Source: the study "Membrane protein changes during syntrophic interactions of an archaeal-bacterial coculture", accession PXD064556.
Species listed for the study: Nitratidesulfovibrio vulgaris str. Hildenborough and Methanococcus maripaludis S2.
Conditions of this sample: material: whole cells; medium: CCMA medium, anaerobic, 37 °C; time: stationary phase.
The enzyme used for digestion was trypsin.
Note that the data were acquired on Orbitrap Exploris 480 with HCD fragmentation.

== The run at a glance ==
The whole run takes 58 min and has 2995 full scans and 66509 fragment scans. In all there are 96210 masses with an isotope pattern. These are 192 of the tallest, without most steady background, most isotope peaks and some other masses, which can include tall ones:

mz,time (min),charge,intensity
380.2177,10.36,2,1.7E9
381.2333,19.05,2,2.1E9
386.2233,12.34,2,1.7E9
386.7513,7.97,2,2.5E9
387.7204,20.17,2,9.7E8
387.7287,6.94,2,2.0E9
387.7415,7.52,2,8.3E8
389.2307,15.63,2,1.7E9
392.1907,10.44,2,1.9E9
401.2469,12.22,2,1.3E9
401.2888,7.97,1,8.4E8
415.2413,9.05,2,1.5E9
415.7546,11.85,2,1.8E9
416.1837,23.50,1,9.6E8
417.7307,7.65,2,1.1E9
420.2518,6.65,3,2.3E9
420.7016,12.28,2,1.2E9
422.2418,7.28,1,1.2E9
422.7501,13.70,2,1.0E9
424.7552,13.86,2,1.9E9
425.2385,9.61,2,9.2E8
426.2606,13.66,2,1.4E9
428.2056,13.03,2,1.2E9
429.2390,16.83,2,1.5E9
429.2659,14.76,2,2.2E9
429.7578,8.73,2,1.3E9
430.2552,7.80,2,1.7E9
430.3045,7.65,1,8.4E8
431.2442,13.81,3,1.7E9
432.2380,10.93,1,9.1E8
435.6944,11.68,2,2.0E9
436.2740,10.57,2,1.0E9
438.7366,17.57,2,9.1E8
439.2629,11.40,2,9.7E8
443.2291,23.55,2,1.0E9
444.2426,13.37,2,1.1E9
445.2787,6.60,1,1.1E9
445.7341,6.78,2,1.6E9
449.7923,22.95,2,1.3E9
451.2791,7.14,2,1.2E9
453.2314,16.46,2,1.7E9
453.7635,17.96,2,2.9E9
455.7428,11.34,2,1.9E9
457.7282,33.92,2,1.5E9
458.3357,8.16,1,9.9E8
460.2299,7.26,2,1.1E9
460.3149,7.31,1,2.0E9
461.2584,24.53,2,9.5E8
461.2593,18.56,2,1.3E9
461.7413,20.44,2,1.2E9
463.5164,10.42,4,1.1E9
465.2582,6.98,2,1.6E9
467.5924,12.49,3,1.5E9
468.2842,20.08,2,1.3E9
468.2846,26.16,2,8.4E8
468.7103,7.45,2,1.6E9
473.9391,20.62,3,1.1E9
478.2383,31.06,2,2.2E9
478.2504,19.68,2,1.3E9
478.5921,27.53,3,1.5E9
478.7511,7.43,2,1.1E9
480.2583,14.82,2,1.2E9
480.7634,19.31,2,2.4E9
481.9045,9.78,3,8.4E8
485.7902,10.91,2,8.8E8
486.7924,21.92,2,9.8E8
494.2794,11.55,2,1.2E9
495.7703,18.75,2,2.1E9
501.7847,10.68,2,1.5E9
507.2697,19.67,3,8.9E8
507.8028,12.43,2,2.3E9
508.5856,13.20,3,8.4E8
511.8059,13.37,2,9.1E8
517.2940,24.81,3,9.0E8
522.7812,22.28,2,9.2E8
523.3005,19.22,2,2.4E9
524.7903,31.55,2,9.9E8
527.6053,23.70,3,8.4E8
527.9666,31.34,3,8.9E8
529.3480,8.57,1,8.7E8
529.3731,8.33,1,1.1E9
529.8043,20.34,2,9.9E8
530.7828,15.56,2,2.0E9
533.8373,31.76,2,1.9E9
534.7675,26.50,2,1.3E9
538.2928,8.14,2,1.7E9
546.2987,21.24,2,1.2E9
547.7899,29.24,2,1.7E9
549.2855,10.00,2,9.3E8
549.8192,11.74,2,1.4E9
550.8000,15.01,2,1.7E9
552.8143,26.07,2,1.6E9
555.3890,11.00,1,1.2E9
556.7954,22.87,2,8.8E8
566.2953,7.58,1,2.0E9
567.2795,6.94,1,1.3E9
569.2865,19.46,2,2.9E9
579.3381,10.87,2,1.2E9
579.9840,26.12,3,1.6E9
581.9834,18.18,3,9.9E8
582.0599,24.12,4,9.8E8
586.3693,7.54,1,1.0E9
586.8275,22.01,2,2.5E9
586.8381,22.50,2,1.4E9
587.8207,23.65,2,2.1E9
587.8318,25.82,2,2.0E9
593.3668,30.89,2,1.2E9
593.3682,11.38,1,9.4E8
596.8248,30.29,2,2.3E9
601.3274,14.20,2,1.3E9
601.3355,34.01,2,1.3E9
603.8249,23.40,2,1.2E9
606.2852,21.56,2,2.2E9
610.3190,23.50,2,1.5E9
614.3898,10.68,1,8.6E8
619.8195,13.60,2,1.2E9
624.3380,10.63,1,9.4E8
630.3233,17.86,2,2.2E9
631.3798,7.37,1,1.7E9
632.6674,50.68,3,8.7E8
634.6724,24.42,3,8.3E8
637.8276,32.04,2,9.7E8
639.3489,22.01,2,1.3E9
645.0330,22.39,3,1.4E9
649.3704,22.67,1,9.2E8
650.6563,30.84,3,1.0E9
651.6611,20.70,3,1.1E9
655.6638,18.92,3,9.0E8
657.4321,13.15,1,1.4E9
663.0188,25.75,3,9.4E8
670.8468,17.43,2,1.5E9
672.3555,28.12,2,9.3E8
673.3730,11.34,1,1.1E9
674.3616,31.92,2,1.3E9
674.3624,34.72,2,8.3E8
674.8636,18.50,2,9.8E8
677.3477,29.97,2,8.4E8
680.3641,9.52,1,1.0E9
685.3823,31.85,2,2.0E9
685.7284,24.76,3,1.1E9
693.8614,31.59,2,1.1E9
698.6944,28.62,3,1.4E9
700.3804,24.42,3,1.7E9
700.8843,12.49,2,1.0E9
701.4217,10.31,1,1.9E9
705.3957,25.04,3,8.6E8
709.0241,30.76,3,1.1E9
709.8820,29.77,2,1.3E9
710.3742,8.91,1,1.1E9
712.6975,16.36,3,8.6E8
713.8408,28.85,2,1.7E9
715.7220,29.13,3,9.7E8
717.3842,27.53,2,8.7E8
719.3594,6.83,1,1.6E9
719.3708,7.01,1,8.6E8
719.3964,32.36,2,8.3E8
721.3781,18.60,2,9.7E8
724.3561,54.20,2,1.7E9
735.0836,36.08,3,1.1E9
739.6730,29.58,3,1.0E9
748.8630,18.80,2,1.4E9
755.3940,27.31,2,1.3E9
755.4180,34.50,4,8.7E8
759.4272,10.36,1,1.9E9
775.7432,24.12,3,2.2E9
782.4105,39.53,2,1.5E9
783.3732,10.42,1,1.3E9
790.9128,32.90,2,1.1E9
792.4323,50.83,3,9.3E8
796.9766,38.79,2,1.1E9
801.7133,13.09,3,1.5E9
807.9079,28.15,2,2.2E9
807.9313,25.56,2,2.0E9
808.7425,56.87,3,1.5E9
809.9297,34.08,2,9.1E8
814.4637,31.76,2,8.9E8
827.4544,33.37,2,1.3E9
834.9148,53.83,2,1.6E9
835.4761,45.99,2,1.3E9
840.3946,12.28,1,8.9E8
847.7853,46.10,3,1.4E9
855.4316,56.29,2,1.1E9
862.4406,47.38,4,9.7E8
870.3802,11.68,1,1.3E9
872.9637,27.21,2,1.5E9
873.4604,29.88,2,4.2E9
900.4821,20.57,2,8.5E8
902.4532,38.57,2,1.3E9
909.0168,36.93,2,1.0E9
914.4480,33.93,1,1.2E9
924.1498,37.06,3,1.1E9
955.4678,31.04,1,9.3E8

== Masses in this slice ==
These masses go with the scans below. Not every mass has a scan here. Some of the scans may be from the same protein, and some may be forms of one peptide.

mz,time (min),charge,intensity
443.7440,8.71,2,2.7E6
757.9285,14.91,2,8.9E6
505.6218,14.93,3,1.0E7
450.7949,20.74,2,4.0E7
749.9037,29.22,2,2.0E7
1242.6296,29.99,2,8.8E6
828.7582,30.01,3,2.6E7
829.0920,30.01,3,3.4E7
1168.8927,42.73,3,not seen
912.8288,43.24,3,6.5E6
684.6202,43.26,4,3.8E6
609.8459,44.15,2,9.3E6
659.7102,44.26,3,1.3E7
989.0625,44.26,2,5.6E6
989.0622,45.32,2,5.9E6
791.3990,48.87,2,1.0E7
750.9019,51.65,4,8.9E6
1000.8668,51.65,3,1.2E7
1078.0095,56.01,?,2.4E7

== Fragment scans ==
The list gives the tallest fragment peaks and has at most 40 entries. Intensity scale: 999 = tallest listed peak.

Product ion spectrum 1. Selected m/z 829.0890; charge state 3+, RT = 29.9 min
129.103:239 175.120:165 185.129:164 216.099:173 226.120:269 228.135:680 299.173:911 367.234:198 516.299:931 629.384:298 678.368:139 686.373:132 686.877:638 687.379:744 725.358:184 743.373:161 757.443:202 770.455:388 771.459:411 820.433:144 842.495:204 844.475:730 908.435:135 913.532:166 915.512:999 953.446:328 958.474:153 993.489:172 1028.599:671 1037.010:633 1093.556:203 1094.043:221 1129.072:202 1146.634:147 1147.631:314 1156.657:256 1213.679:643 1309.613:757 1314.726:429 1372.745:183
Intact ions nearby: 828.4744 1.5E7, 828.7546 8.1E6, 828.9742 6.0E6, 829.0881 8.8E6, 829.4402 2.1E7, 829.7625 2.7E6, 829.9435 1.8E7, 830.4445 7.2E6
Putative peptide: LNAISAVTNYKPSTAPMNFSETK at M+1 [fairly high]
Source protein: Glutamine synthetase, type III (glnN, Q72CM5, Nitratidesulfovibrio vulgaris)
What each peak is:
129.103 239 y1-H2O
175.120 165 ?
185.129 164 ?
216.099 173 ?
226.120 269 ?
228.135 680 b2
299.173 911 b3
367.234 198 ?
516.299 931 ?
629.384 298 ?
678.368 139 ?
686.373 132 ?
686.877 638 ?
687.379 744 ?
725.358 184 y6
743.373 161 ?
757.443 202 ?
770.455 388 b8
771.459 411 b8 M+1
820.433 144 ?
842.495 204 ?
844.475 730 ?
908.435 135 y16^2+
913.532 166 ?
915.512 999 ?
953.446 328 y8
958.474 153 ?
993.489 172 y18^2+
1028.599 671 ?
1037.010 633 y19^2+
1093.556 203 y20^2+
1094.043 221 ?
1129.072 202 y21^2+
1146.634 147 ?
1147.631 314 ?
1156.657 256 ?
1213.679 643 ?
1309.613 757 y12
1314.726 429 ?
1372.745 183 ?

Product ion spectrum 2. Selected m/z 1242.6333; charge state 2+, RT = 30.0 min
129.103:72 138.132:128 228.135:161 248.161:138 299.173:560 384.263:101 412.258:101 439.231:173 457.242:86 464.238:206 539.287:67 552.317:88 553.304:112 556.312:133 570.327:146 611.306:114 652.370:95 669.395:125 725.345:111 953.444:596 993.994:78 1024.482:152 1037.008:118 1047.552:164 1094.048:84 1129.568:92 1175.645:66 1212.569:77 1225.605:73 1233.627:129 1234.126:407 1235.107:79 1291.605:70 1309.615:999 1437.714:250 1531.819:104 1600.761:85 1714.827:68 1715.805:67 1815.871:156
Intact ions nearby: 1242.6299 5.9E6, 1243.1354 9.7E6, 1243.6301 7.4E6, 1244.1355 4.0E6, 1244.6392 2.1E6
Putative peptide: LNAISAVTNYKPSTAPMNFSETK [high]
Source protein: Glutamine synthetase, type III (glnN, Q72CM5, Nitratidesulfovibrio vulgaris)
What each peak is:
129.103 72 y1-H2O
138.132 128 ?
228.135 161 b2
248.161 138 y2
299.173 560 b3
384.263 101 a4
412.258 101 b4
439.231 173 ?
457.242 86 ?
464.238 206 y4
539.287 67 ?
552.317 88 b6-H2O
553.304 112 b6-NH3
556.312 133 ?
570.327 146 b6
611.306 114 y5
652.370 95 b7-NH3
669.395 125 b7
725.345 111 y6
953.444 596 y8
993.994 78 ?
1024.482 152 y9
1037.008 118 y19^2+
1047.552 164 b10
1094.048 84 ?
1129.568 92 ?
1175.645 66 b11
1212.569 77 y11
1225.605 73 ?
1233.627 129 parent-H2O^2+
1234.126 407 parent-NH3^2+
1235.107 79 ?
1291.605 70 y12-H2O
1309.615 999 y12
1437.714 250 y13
1531.819 104 b15
1600.761 85 y14
1714.827 68 y15
1715.805 67 ?
1815.871 156 y16

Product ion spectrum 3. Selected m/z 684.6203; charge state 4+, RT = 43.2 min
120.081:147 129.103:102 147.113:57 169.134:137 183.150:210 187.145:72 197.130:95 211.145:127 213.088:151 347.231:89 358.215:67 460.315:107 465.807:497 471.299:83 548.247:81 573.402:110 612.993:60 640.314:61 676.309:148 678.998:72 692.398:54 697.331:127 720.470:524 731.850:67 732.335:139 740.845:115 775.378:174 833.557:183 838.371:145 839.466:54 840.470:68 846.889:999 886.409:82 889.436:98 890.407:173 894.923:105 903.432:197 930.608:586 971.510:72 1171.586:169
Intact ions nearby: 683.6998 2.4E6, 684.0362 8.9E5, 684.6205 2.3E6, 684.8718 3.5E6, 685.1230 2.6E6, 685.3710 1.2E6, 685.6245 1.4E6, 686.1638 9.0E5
Putative peptide: DRFEQVDKFNNSPDIPIFLISLK [high]
Source protein: SNF2-related protein (Dvul_1144, A0A0H3A9G7, Nitratidesulfovibrio vulgaris)
What each peak is:
120.081 147 imm(F)
129.103 102 y1-H2O
147.113 57 y1
169.134 137 ?
183.150 210 internal IP-CO
187.145 72 ?
197.130 95 ?
211.145 127 internal IP
213.088 151 internal PD
347.231 89 y3
358.215 67 internal PIF
460.315 107 y4
465.807 497 y8^2+
471.299 83 internal IPIF
548.247 81 b4
573.402 110 y5
612.993 60 ?
640.314 61 b10^2+
676.309 148 b5
678.998 72 ?
692.398 54 ?
697.331 127 b11^2+
720.470 524 y6
731.850 67 b12-H2O^2+
732.335 139 b12-NH3^2+
740.845 115 b12^2+
775.378 174 b6
833.557 183 y7
838.371 145 b14-NH3^2+
839.466 54 ?
840.470 68 ?
846.889 999 b14^2+
886.409 82 ?
889.436 98 ?
890.407 173 b7
894.923 105 b15-NH3^2+
903.432 197 b15^2+
930.608 586 y8
971.510 72 ?
1171.586 169 ?

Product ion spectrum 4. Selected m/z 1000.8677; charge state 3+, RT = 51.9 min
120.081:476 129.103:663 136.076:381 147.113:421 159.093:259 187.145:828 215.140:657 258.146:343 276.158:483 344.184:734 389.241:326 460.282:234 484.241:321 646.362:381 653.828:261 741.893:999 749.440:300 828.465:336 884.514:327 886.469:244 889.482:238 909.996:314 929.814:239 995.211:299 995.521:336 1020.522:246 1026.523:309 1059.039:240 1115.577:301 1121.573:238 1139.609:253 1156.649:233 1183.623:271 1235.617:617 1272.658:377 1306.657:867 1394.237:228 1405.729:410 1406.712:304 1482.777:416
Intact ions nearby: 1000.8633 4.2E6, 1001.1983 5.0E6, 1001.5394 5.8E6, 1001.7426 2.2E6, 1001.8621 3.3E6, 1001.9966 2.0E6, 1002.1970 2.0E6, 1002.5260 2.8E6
Putative peptide: TIELGEKLDPSIADIVANTMKDWAIEK [high]
Source protein: Glutamine synthetase, type III (glnN, Q72CM5, Nitratidesulfovibrio vulgaris)
What each peak is:
120.081 476 ?
129.103 663 y1-H2O
136.076 381 ?
147.113 421 y1
159.093 259 imm(W)
187.145 828 a2
215.140 657 b2
258.146 343 y2-H2O
276.158 483 y2
344.184 734 b3
389.241 326 y3
460.282 234 y4
484.241 321 internal PSIAD
646.362 381 y5
653.828 261 y11^2+
741.893 999 b14^2+
749.440 300 ?
828.465 336 ?
884.514 327 b8
886.469 244 y24^3+
889.482 238 y7
909.996 314 ?
929.814 239 ?
995.211 299 ?
995.521 336 ?
1020.522 246 y8
1026.523 309 ?
1059.039 240 y19^2+
1115.577 301 y20^2+
1121.573 238 y9
1139.609 253 ?
1156.649 233 ?
1183.623 271 b11
1235.617 617 y10
1272.658 377 y23^2+
1306.657 867 y11
1394.237 228 ?
1405.729 410 y12
1406.712 304 ?
1482.777 416 b14

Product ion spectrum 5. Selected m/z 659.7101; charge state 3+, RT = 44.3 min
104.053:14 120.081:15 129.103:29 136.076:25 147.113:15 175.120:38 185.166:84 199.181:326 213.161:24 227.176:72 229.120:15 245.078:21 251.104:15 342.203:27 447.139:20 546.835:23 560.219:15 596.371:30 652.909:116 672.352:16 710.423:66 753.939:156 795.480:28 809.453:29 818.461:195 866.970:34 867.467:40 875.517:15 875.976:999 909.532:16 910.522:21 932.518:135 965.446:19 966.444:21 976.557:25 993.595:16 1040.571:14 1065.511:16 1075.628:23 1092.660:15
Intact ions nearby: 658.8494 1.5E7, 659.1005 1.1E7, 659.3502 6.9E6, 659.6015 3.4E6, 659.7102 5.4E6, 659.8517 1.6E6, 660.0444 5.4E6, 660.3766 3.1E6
Putative peptide: LIDESDLVVTTYALLRR [high]
Source protein: SNF2-related protein (Dvul_1144, A0A0H3A9G7, Nitratidesulfovibrio vulgaris)
What each peak is:
104.053 14 ?
120.081 15 ?
129.103 29 ?
136.076 25 imm(Y)
147.113 15 ?
175.120 38 y1
185.166 84 internal LV-CO
199.181 326 a2
213.161 24 internal LV
227.176 72 b2
229.120 15 internal ID
245.078 21 internal DE
251.104 15 ?
342.203 27 b3
447.139 20 internal DESD
546.835 23 y9^2+
560.219 15 ?
596.371 30 y10^2+
652.909 116 y11^2+
672.352 16 ?
710.423 66 y12^2+
753.939 156 y13^2+
795.480 28 ?
809.453 29 y14-H2O^2+
818.461 195 y14^2+
866.970 34 y15-H2O^2+
867.467 40 y15-NH3^2+
875.517 15 y7-NH3
875.976 999 y15^2+
909.532 16 ?
910.522 21 ?
932.518 135 y16^2+
965.446 19 ?
966.444 21 ?
976.557 25 y8-NH3
993.595 16 y8
1040.571 14 ?
1065.511 16 ?
1075.628 23 y9-NH3
1092.660 15 y9

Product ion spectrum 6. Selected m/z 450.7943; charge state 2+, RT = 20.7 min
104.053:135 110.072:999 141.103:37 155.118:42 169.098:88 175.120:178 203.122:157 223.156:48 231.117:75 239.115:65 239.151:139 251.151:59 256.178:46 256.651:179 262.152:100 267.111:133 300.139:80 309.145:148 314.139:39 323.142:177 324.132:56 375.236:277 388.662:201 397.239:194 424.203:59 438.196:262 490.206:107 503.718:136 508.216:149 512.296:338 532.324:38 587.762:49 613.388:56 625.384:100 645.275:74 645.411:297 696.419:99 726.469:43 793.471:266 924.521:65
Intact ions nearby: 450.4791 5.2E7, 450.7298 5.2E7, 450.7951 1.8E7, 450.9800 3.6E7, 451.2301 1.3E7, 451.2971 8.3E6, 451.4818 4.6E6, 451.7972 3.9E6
Putative peptide: VRPFILR [fairly high]
Source protein: SNF2-related protein (Dvul_1144, A0A0H3A9G7, Nitratidesulfovibrio vulgaris)
What each peak is:
104.053 135 ?
110.072 999 ?
141.103 37 ?
155.118 42 ?
169.098 88 ?
175.120 178 y1
203.122 157 ?
223.156 48 ?
231.117 75 ?
239.115 65 ?
239.151 139 b2-NH3
251.151 59 ?
256.178 46 b2
256.651 179 ?
262.152 100 ?
267.111 133 ?
300.139 80 ?
309.145 148 ?
314.139 39 ?
323.142 177 ?
324.132 56 ?
375.236 277 ?
388.662 201 ?
397.239 194 ?
424.203 59 ?
438.196 262 ?
490.206 107 ?
503.718 136 ?
508.216 149 ?
512.296 338 ?
532.324 38 ?
587.762 49 ?
613.388 56 b5
625.384 100 ?
645.275 74 ?
645.411 297 y5
696.419 99 ?
726.469 43 b6
793.471 266 ?
924.521 65 ?
Looks chimeric with: HEGPSHMVMPAIHLSR (4+), giving y2 at 262.152, b2 at 267.111, b3 at 324.132, y3 at 375.236, b5 at 508.216, y4 at 512.296, y5 at 625.384, b6 at 645.275, y6 at 696.419, y7 at 793.471

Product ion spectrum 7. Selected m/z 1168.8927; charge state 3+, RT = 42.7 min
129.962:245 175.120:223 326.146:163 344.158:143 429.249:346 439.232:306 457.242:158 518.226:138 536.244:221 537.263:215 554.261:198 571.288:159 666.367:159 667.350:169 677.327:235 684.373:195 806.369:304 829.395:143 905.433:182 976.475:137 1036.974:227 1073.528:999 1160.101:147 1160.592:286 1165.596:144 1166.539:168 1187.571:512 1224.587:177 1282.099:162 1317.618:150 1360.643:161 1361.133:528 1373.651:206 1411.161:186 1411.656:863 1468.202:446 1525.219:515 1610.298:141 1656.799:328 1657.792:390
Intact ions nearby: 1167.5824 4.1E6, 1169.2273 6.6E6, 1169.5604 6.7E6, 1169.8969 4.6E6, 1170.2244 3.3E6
Putative peptide: AGGTGLNLTSADYVIHYDPWWNPAVESQATDR [fairly high]
Source protein: SNF2-related protein (Dvul_1144, A0A0H3A9G7, Nitratidesulfovibrio vulgaris)
What each peak is:
129.962 245 ?
175.120 223 y1
326.146 163 b5-H2O
344.158 143 b5
429.249 346 a6
439.232 306 b6-H2O
457.242 158 b6
518.226 138 ?
536.244 221 ?
537.263 215 y10^2+
554.261 198 b7-NH3
571.288 159 b7
666.367 159 b8-H2O
667.350 169 b8-NH3
677.327 235 y6
684.373 195 b8
806.369 304 y7
829.395 143 ?
905.433 182 y8
976.475 137 y9
1036.974 227 ?
1073.528 999 y10
1160.101 147 ?
1160.592 286 ?
1165.596 144 ?
1166.539 168 ?
1187.571 512 y11
1224.587 177 ?
1282.099 162 ?
1317.618 150 ?
1360.643 161 y23^2+
1361.133 528 ?
1373.651 206 y12
1411.161 186 y24^2+
1411.656 863 ?
1468.202 446 ?
1525.219 515 ?
1610.298 141 ?
1656.799 328 y14
1657.792 390 y14 M+1

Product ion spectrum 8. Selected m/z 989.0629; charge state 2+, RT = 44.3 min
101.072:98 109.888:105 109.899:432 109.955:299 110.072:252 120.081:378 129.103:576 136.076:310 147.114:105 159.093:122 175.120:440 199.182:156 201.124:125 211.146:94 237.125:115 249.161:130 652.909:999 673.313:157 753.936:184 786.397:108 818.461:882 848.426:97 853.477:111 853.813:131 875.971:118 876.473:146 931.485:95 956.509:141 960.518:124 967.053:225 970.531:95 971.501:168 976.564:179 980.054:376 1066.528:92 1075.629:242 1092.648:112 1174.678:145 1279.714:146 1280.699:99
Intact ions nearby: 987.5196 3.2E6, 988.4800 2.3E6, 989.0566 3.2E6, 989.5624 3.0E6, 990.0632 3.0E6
The same neutral mass as scan 5, in a different charge state and at about the same time. Recurring here: scan 5's y1, y9, y11^2+, y13^2+, y14^2+ and y15^2+.
Putative peptide: LIDESDLVVTTYALLRR [fairly high]
Source protein: SNF2-related protein (Dvul_1144, A0A0H3A9G7, Nitratidesulfovibrio vulgaris)
What each peak is:
101.072 98 ?
109.888 105 ?
109.899 432 ?
109.955 299 ?
110.072 252 ?
120.081 378 ?
129.103 576 ?
136.076 310 imm(Y)
147.114 105 ?
159.093 122 ?
175.120 440 y1
199.182 156 a2
201.124 125 internal VT
211.146 94 ?
237.125 115 ?
249.161 130 ?
652.909 999 y11^2+
673.313 157 b6
753.936 184 y13^2+
786.397 108 b7
818.461 882 y14^2+
848.426 97 ?
853.477 111 ?
853.813 131 ?
875.971 118 y15^2+
876.473 146 y15^2+ M+1
931.485 95 ?
956.509 141 ?
960.518 124 ?
967.053 225 ?
970.531 95 ?
971.501 168 ?
976.564 179 y8-NH3
980.054 376 parent-H2O^2+
1066.528 92 ?
1075.629 242 y9-NH3
1092.648 112 y9
1174.678 145 y10-NH3
1279.714 146 ?
1280.699 99 ?

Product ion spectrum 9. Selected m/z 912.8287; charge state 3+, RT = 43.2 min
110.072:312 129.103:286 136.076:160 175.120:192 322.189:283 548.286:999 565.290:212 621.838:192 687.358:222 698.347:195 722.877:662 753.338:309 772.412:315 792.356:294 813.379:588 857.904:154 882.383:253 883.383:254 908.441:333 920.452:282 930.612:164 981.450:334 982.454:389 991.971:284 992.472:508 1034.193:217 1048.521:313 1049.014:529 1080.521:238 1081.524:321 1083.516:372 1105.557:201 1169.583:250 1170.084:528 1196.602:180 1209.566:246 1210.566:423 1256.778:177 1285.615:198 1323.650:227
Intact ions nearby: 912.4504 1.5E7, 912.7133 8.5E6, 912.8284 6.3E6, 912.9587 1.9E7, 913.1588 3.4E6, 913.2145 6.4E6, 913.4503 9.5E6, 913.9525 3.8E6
Putative peptide: DRFEQVDKFNNSPDIPIFLISLK at M+1 [low]; or PDDIAEIVARWTGIPVTRLLESER [very low]
Source protein: SNF2-related protein (Dvul_1144, A0A0H3A9G7, Nitratidesulfovibrio vulgaris), if the peptide is right
What each peak is, taking the likeliest candidate:
110.072 312 ?
129.103 286 y1-H2O
136.076 160 ?
175.120 192 ?
322.189 283 ?
548.286 999 ?
565.290 212 ?
621.838 192 ?
687.358 222 ?
698.347 195 ?
722.877 662 ?
753.338 309 ?
772.412 315 ?
792.356 294 ?
813.379 588 ?
857.904 154 ?
882.383 253 ?
883.383 254 ?
908.441 333 ?
920.452 282 ?
930.612 164 y8
981.450 334 ?
982.454 389 ?
991.971 284 ?
992.472 508 ?
1034.193 217 ?
1048.521 313 ?
1049.014 529 ?
1080.521 238 ?
1081.524 321 ?
1083.516 372 ?
1105.557 201 ?
1169.583 250 ?
1170.084 528 ?
1196.602 180 ?
1209.566 246 ?
1210.566 423 ?
1256.778 177 ?
1285.615 198 ?
1323.650 227 ?

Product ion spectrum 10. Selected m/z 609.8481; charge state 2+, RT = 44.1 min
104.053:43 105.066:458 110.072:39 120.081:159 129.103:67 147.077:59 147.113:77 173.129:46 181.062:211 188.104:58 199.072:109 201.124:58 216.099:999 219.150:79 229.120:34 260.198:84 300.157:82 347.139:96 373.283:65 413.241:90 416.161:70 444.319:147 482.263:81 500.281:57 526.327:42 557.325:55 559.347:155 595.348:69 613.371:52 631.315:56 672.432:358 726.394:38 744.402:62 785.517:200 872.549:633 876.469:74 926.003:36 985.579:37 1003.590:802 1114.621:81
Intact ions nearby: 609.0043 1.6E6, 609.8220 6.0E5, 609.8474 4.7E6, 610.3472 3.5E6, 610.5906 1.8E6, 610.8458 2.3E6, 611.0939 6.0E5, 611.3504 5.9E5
Putative peptide: SQMSILDALLK [high]
Source protein: SNF2-related protein (Dvul_1144, A0A0H3A9G7, Nitratidesulfovibrio vulgaris)
What each peak is:
104.053 43 imm(M)
105.066 458 ?
110.072 39 ?
120.081 159 ?
129.103 67 y1-H2O
147.077 59 ?
147.113 77 y1
173.129 46 internal SI-CO
181.062 211 ?
188.104 58 a2
199.072 109 b2-NH3
201.124 58 internal SI
216.099 999 b2
219.150 79 ?
229.120 34 internal LD
260.198 84 y2
300.157 82 internal LDA
347.139 96 b3
373.283 65 y3
413.241 90 internal ILDA
416.161 70 b4-H2O
444.319 147 y4
482.263 81 ?
500.281 57 ?
526.327 42 ?
557.325 55 y10-H2O^2+
559.347 155 y5
595.348 69 ?
613.371 52 ?
631.315 56 ?
672.432 358 y6
726.394 38 ?
744.402 62 ?
785.517 200 y7
872.549 633 y8
876.469 74 ?
926.003 36 ?
985.579 37 y9-H2O
1003.590 802 y9
1114.621 81 y10-NH3

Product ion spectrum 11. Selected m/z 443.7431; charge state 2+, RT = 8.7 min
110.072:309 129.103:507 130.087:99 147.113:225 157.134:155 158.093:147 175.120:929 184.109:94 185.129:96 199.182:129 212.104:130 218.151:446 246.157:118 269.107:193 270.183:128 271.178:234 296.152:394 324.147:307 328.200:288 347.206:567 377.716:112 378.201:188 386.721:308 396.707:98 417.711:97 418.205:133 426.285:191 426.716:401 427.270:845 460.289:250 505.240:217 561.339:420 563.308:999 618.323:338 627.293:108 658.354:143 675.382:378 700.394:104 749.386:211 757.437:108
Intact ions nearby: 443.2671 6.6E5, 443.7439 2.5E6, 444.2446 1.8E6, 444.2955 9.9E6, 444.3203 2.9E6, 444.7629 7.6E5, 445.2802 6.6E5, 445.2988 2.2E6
Putative peptide: NPNTITAR [high]
Source protein: SNF2-related protein (Dvul_1144, A0A0H3A9G7, Nitratidesulfovibrio vulgaris)
What each peak is:
110.072 309 ?
129.103 507 ?
130.087 99 ?
147.113 225 ?
157.134 155 ?
158.093 147 y1-NH3
175.120 929 y1
184.109 94 a2
185.129 96 ?
199.182 129 ?
212.104 130 b2
218.151 446 ?
246.157 118 y2
269.107 193 ?
270.183 128 ?
271.178 234 ?
296.152 394 ?
324.147 307 ?
328.200 288 ?
347.206 567 y3
377.716 112 y7-H2O^2+
378.201 188 ?
386.721 308 y7^2+
396.707 98 ?
417.711 97 ?
418.205 133 ?
426.285 191 ?
426.716 401 ?
427.270 845 ?
460.289 250 y4
505.240 217 ?
561.339 420 y5
563.308 999 ?
618.323 338 ?
627.293 108 ?
658.354 143 y6-NH3
675.382 378 y6
700.394 104 ?
749.386 211 ?
757.437 108 ?

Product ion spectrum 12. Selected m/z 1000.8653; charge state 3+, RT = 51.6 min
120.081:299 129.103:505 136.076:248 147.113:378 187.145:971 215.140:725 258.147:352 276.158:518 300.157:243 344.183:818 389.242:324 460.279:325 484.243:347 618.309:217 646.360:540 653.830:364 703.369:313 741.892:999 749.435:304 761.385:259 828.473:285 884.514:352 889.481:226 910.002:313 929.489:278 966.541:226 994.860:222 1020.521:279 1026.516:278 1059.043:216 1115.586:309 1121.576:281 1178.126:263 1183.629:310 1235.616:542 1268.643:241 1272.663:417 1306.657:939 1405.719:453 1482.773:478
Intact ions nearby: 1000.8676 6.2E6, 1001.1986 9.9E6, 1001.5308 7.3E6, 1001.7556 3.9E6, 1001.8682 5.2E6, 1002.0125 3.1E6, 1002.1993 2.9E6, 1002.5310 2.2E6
Same precursor as scan 4 and at about the same time. Shared peaks include that scan's y9, y10, y11, y11^2+, y12, y19^2+, y20^2+ and y23^2+.
Putative peptide: TIELGEKLDPSIADIVANTMKDWAIEK [high]
Source protein: Glutamine synthetase, type III (glnN, Q72CM5, Nitratidesulfovibrio vulgaris)
What each peak is:
120.081 299 ?
129.103 505 y1-H2O
136.076 248 ?
147.113 378 y1
187.145 971 a2
215.140 725 b2
258.147 352 y2-H2O
276.158 518 y2
300.157 243 internal ELG
344.183 818 b3
389.242 324 y3
460.279 325 y4
484.243 347 internal PSIAD
618.309 217 y10^2+
646.360 540 y5
653.830 364 y11^2+
703.369 313 y12^2+
741.892 999 b14^2+
749.435 304 ?
761.385 259 y6
828.473 285 ?
884.514 352 b8
889.481 226 y7
910.002 313 ?
929.489 278 y25^3+
966.541 226 ?
994.860 222 parent-H2O^3+
1020.521 279 y8
1026.516 278 ?
1059.043 216 y19^2+
1115.586 309 y20^2+
1121.576 281 y9
1178.126 263 b22^2+
1183.629 310 b11
1235.616 542 y10
1268.643 241 ?
1272.663 417 y23^2+
1306.657 939 y11
1405.719 453 y12
1482.773 478 b14

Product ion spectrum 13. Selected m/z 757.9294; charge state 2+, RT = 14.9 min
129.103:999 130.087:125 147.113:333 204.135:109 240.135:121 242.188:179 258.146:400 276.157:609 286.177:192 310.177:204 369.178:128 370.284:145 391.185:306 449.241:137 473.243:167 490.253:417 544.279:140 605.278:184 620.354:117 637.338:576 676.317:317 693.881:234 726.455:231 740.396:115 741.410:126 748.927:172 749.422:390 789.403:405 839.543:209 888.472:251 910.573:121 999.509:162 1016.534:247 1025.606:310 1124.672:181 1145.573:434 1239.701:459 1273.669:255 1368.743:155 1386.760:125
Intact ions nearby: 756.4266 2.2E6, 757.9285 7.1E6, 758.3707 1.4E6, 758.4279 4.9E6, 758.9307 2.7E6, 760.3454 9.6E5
Putative peptide: KLKEQVLADVDEK [high]
Source protein: SNF2-related protein (Dvul_1144, A0A0H3A9G7, Nitratidesulfovibrio vulgaris)
What each peak is:
129.103 999 y1-H2O
130.087 125 y1-NH3
147.113 333 y1
204.135 109 ?
240.135 121 ?
242.188 179 b2
258.146 400 y2-H2O
276.157 609 y2
286.177 192 ?
310.177 204 ?
369.178 128 ?
370.284 145 b3
391.185 306 y3
449.241 137 ?
473.243 167 ?
490.253 417 y4
544.279 140 ?
605.278 184 y5
620.354 117 b11^2+
637.338 576 y11^2+
676.317 317 y6
693.881 234 y12^2+
726.455 231 b6
740.396 115 ?
741.410 126 ?
748.927 172 parent-H2O^2+
749.422 390 parent-NH3^2+
789.403 405 y7
839.543 209 b7
888.472 251 y8
910.573 121 b8
999.509 162 y9-NH3
1016.534 247 y9
1025.606 310 b9
1124.672 181 b10
1145.573 434 y10
1239.701 459 b11
1273.669 255 y11
1368.743 155 b12
1386.760 125 y12

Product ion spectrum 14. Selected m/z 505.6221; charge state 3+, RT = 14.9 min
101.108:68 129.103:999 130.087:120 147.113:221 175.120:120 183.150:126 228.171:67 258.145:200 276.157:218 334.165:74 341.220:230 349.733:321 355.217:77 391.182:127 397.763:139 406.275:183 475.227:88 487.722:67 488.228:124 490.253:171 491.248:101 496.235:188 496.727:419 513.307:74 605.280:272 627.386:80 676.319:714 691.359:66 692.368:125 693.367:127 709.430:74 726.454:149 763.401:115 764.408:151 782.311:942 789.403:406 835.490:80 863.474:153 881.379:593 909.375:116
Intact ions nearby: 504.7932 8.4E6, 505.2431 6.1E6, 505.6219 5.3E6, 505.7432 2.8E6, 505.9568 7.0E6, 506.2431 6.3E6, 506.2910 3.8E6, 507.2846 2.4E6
The same neutral mass as scan 13, in a different charge state and at about the same time. The peaks in common include that scan's b6, y1, y2, y3, y4, y5, y6 and y7.
Putative peptide: KLKEQVLADVDEK [high]
Source protein: SNF2-related protein (Dvul_1144, A0A0H3A9G7, Nitratidesulfovibrio vulgaris)
What each peak is:
101.108 68 a1
129.103 999 y1-H2O
130.087 120 y1-NH3
147.113 221 y1
175.120 120 ?
183.150 126 ?
228.171 67 ?
258.145 200 y2-H2O
276.157 218 y2
334.165 74 ?
341.220 230 internal QVL
349.733 321 ?
355.217 77 b6-NH3^2+
391.182 127 y3
397.763 139 ?
406.275 183 ?
475.227 88 ?
487.722 67 ?
488.228 124 ?
490.253 171 y4
491.248 101 ?
496.235 188 ?
496.727 419 ?
513.307 74 b9^2+
605.280 272 y5
627.386 80 b5
676.319 714 y6
691.359 66 ?
692.368 125 ?
693.367 127 ?
709.430 74 b6-NH3
726.454 149 b6
763.401 115 ?
764.408 151 ?
782.311 942 ?
789.403 406 y7
835.490 80 ?
863.474 153 ?
881.379 593 ?
909.375 116 ?

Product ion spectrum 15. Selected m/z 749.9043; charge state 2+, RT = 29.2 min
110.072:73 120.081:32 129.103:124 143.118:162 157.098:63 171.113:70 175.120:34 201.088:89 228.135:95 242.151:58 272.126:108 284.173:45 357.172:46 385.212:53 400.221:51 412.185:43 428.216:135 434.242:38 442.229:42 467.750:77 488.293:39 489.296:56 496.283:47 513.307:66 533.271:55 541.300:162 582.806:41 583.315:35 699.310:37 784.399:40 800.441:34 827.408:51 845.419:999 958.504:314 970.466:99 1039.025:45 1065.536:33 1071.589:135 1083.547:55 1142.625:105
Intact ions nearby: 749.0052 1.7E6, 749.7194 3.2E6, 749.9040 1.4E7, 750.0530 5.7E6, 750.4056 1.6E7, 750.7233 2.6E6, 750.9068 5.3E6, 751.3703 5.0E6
Putative peptide: GVAEAIIPGQETWK [high]
Source protein: SNF2-related protein (Dvul_1144, A0A0H3A9G7, Nitratidesulfovibrio vulgaris)
What each peak is:
110.072 73 ?
120.081 32 ?
129.103 124 a2
143.118 162 ?
157.098 63 b2
171.113 70 ?
175.120 34 ?
201.088 89 internal AE
228.135 95 b3
242.151 58 ?
272.126 108 internal AEA
284.173 45 ?
357.172 46 ?
385.212 53 internal AEAI
400.221 51 a5
412.185 43 internal PGQE
428.216 135 b5
434.242 38 y3
442.229 42 ?
467.750 77 ?
488.293 39 ?
489.296 56 ?
496.283 47 ?
513.307 66 a6
533.271 55 ?
541.300 162 b6
582.806 41 ?
583.315 35 ?
699.310 37 internal PGQETW
784.399 40 ?
800.441 34 ?
827.408 51 y7-H2O
845.419 999 y7
958.504 314 y8
970.466 99 ?
1039.025 45 ?
1065.536 33 ?
1071.589 135 y9
1083.547 55 ?
1142.625 105 y10
Looks chimeric with: GIAAYLHHAMVLGENSGEIHK (3+), giving b2 at 171.113, b3 at 242.151, y2 at 284.173, y7 at 784.399, y9 at 970.466, b10 at 1065.536, y10 at 1083.547

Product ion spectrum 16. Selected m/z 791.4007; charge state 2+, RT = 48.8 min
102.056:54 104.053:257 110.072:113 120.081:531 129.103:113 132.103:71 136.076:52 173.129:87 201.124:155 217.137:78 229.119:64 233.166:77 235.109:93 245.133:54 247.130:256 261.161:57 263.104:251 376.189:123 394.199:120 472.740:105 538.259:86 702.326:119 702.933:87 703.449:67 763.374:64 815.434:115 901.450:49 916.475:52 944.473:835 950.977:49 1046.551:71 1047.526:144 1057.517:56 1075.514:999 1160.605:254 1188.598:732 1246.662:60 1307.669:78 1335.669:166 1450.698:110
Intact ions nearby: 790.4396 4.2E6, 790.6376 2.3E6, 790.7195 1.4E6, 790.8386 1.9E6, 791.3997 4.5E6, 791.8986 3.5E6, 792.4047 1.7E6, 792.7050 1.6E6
Putative peptide: SLTREDLEMLFDI [high]
Source protein: SNF2-related protein (Dvul_1144, A0A0H3A9G7, Nitratidesulfovibrio vulgaris)
What each peak is:
102.056 54 imm(E)
104.053 257 imm(M)
110.072 113 ?
120.081 531 imm(F)
129.103 113 ?
132.103 71 y1
136.076 52 ?
173.129 87 a2
201.124 155 b2
217.137 78 internal ML-CO
229.119 64 y2-H2O
233.166 77 internal LF-CO
235.109 93 internal FD-CO
245.133 54 internal ML
247.130 256 y2
261.161 57 internal LF
263.104 251 internal FD
376.189 123 y3-H2O
394.199 120 y3
472.740 105 b8^2+
538.259 86 b9^2+
702.326 119 ?
702.933 87 ?
703.449 67 ?
763.374 64 ?
815.434 115 b7
901.450 49 ?
916.475 52 a8
944.473 835 b8
950.977 49 ?
1046.551 71 ?
1047.526 144 a9
1057.517 56 ?
1075.514 999 b9
1160.605 254 a10
1188.598 732 b10
1246.662 60 ?
1307.669 78 a11
1335.669 166 b11
1450.698 110 b12

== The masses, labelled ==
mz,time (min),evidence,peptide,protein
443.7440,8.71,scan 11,NPNTITAR,SNF2-related protein (A0A0H3A9G7)
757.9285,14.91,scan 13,KLKEQVLADVDEK,SNF2-related protein (A0A0H3A9G7)
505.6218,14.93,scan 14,KLKEQVLADVDEK,SNF2-related protein (A0A0H3A9G7)
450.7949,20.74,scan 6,VRPFILR,SNF2-related protein (A0A0H3A9G7)
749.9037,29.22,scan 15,GVAEAIIPGQETWK,SNF2-related protein (A0A0H3A9G7)
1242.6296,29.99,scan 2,LNAISAVTNYKPSTAPMNFSETK,glnN
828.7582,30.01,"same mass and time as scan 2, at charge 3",LNAISAVTNYKPSTAPMNFSETK,glnN
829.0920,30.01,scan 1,LNAISAVTNYKPSTAPMNFSETK at M+1,glnN
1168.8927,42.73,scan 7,AGGTGLNLTSADYVIHYDPWWNPAVESQATDR,SNF2-related protein (A0A0H3A9G7)
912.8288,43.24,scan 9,DRFEQVDKFNNSPDIPIFLISLK at M+1 (only a guess),"SNF2-related protein (A0A0H3A9G7), if the peptide is right"
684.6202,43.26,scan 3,DRFEQVDKFNNSPDIPIFLISLK,SNF2-related protein (A0A0H3A9G7)
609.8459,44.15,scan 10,SQMSILDALLK,SNF2-related protein (A0A0H3A9G7)
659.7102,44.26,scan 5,LIDESDLVVTTYALLRR,SNF2-related protein (A0A0H3A9G7)
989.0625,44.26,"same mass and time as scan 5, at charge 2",LIDESDLVVTTYALLRR,SNF2-related protein (A0A0H3A9G7)
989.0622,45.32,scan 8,LIDESDLVVTTYALLRR,SNF2-related protein (A0A0H3A9G7)
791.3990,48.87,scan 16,SLTREDLEMLFDI,SNF2-related protein (A0A0H3A9G7)
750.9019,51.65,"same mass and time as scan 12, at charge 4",TIELGEKLDPSIADIVANTMKDWAIEK,glnN
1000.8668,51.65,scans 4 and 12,TIELGEKLDPSIADIVANTMKDWAIEK,glnN
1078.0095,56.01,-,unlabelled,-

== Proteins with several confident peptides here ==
- Scans 1, 2, 4 and 12: 2 peptides of Glutamine synthetase, type III (glnN, Q72CM5, Nitratidesulfovibrio vulgaris). These scans cover residues 8-30 and 60-86 of its 726 residues.
- Scans 3, 5, 6, 7, 8, 10, 11, 13, 14, 15 and 16: 9 peptides of SNF2-related protein (Dvul_1144, A0A0H3A9G7, Nitratidesulfovibrio vulgaris). These scans cover residues 699-715, 738-745, 811-817, 853-865, 870-880, 957-1011 and 1045-1071 of its 1071 residues. Scan 9 may belong here too.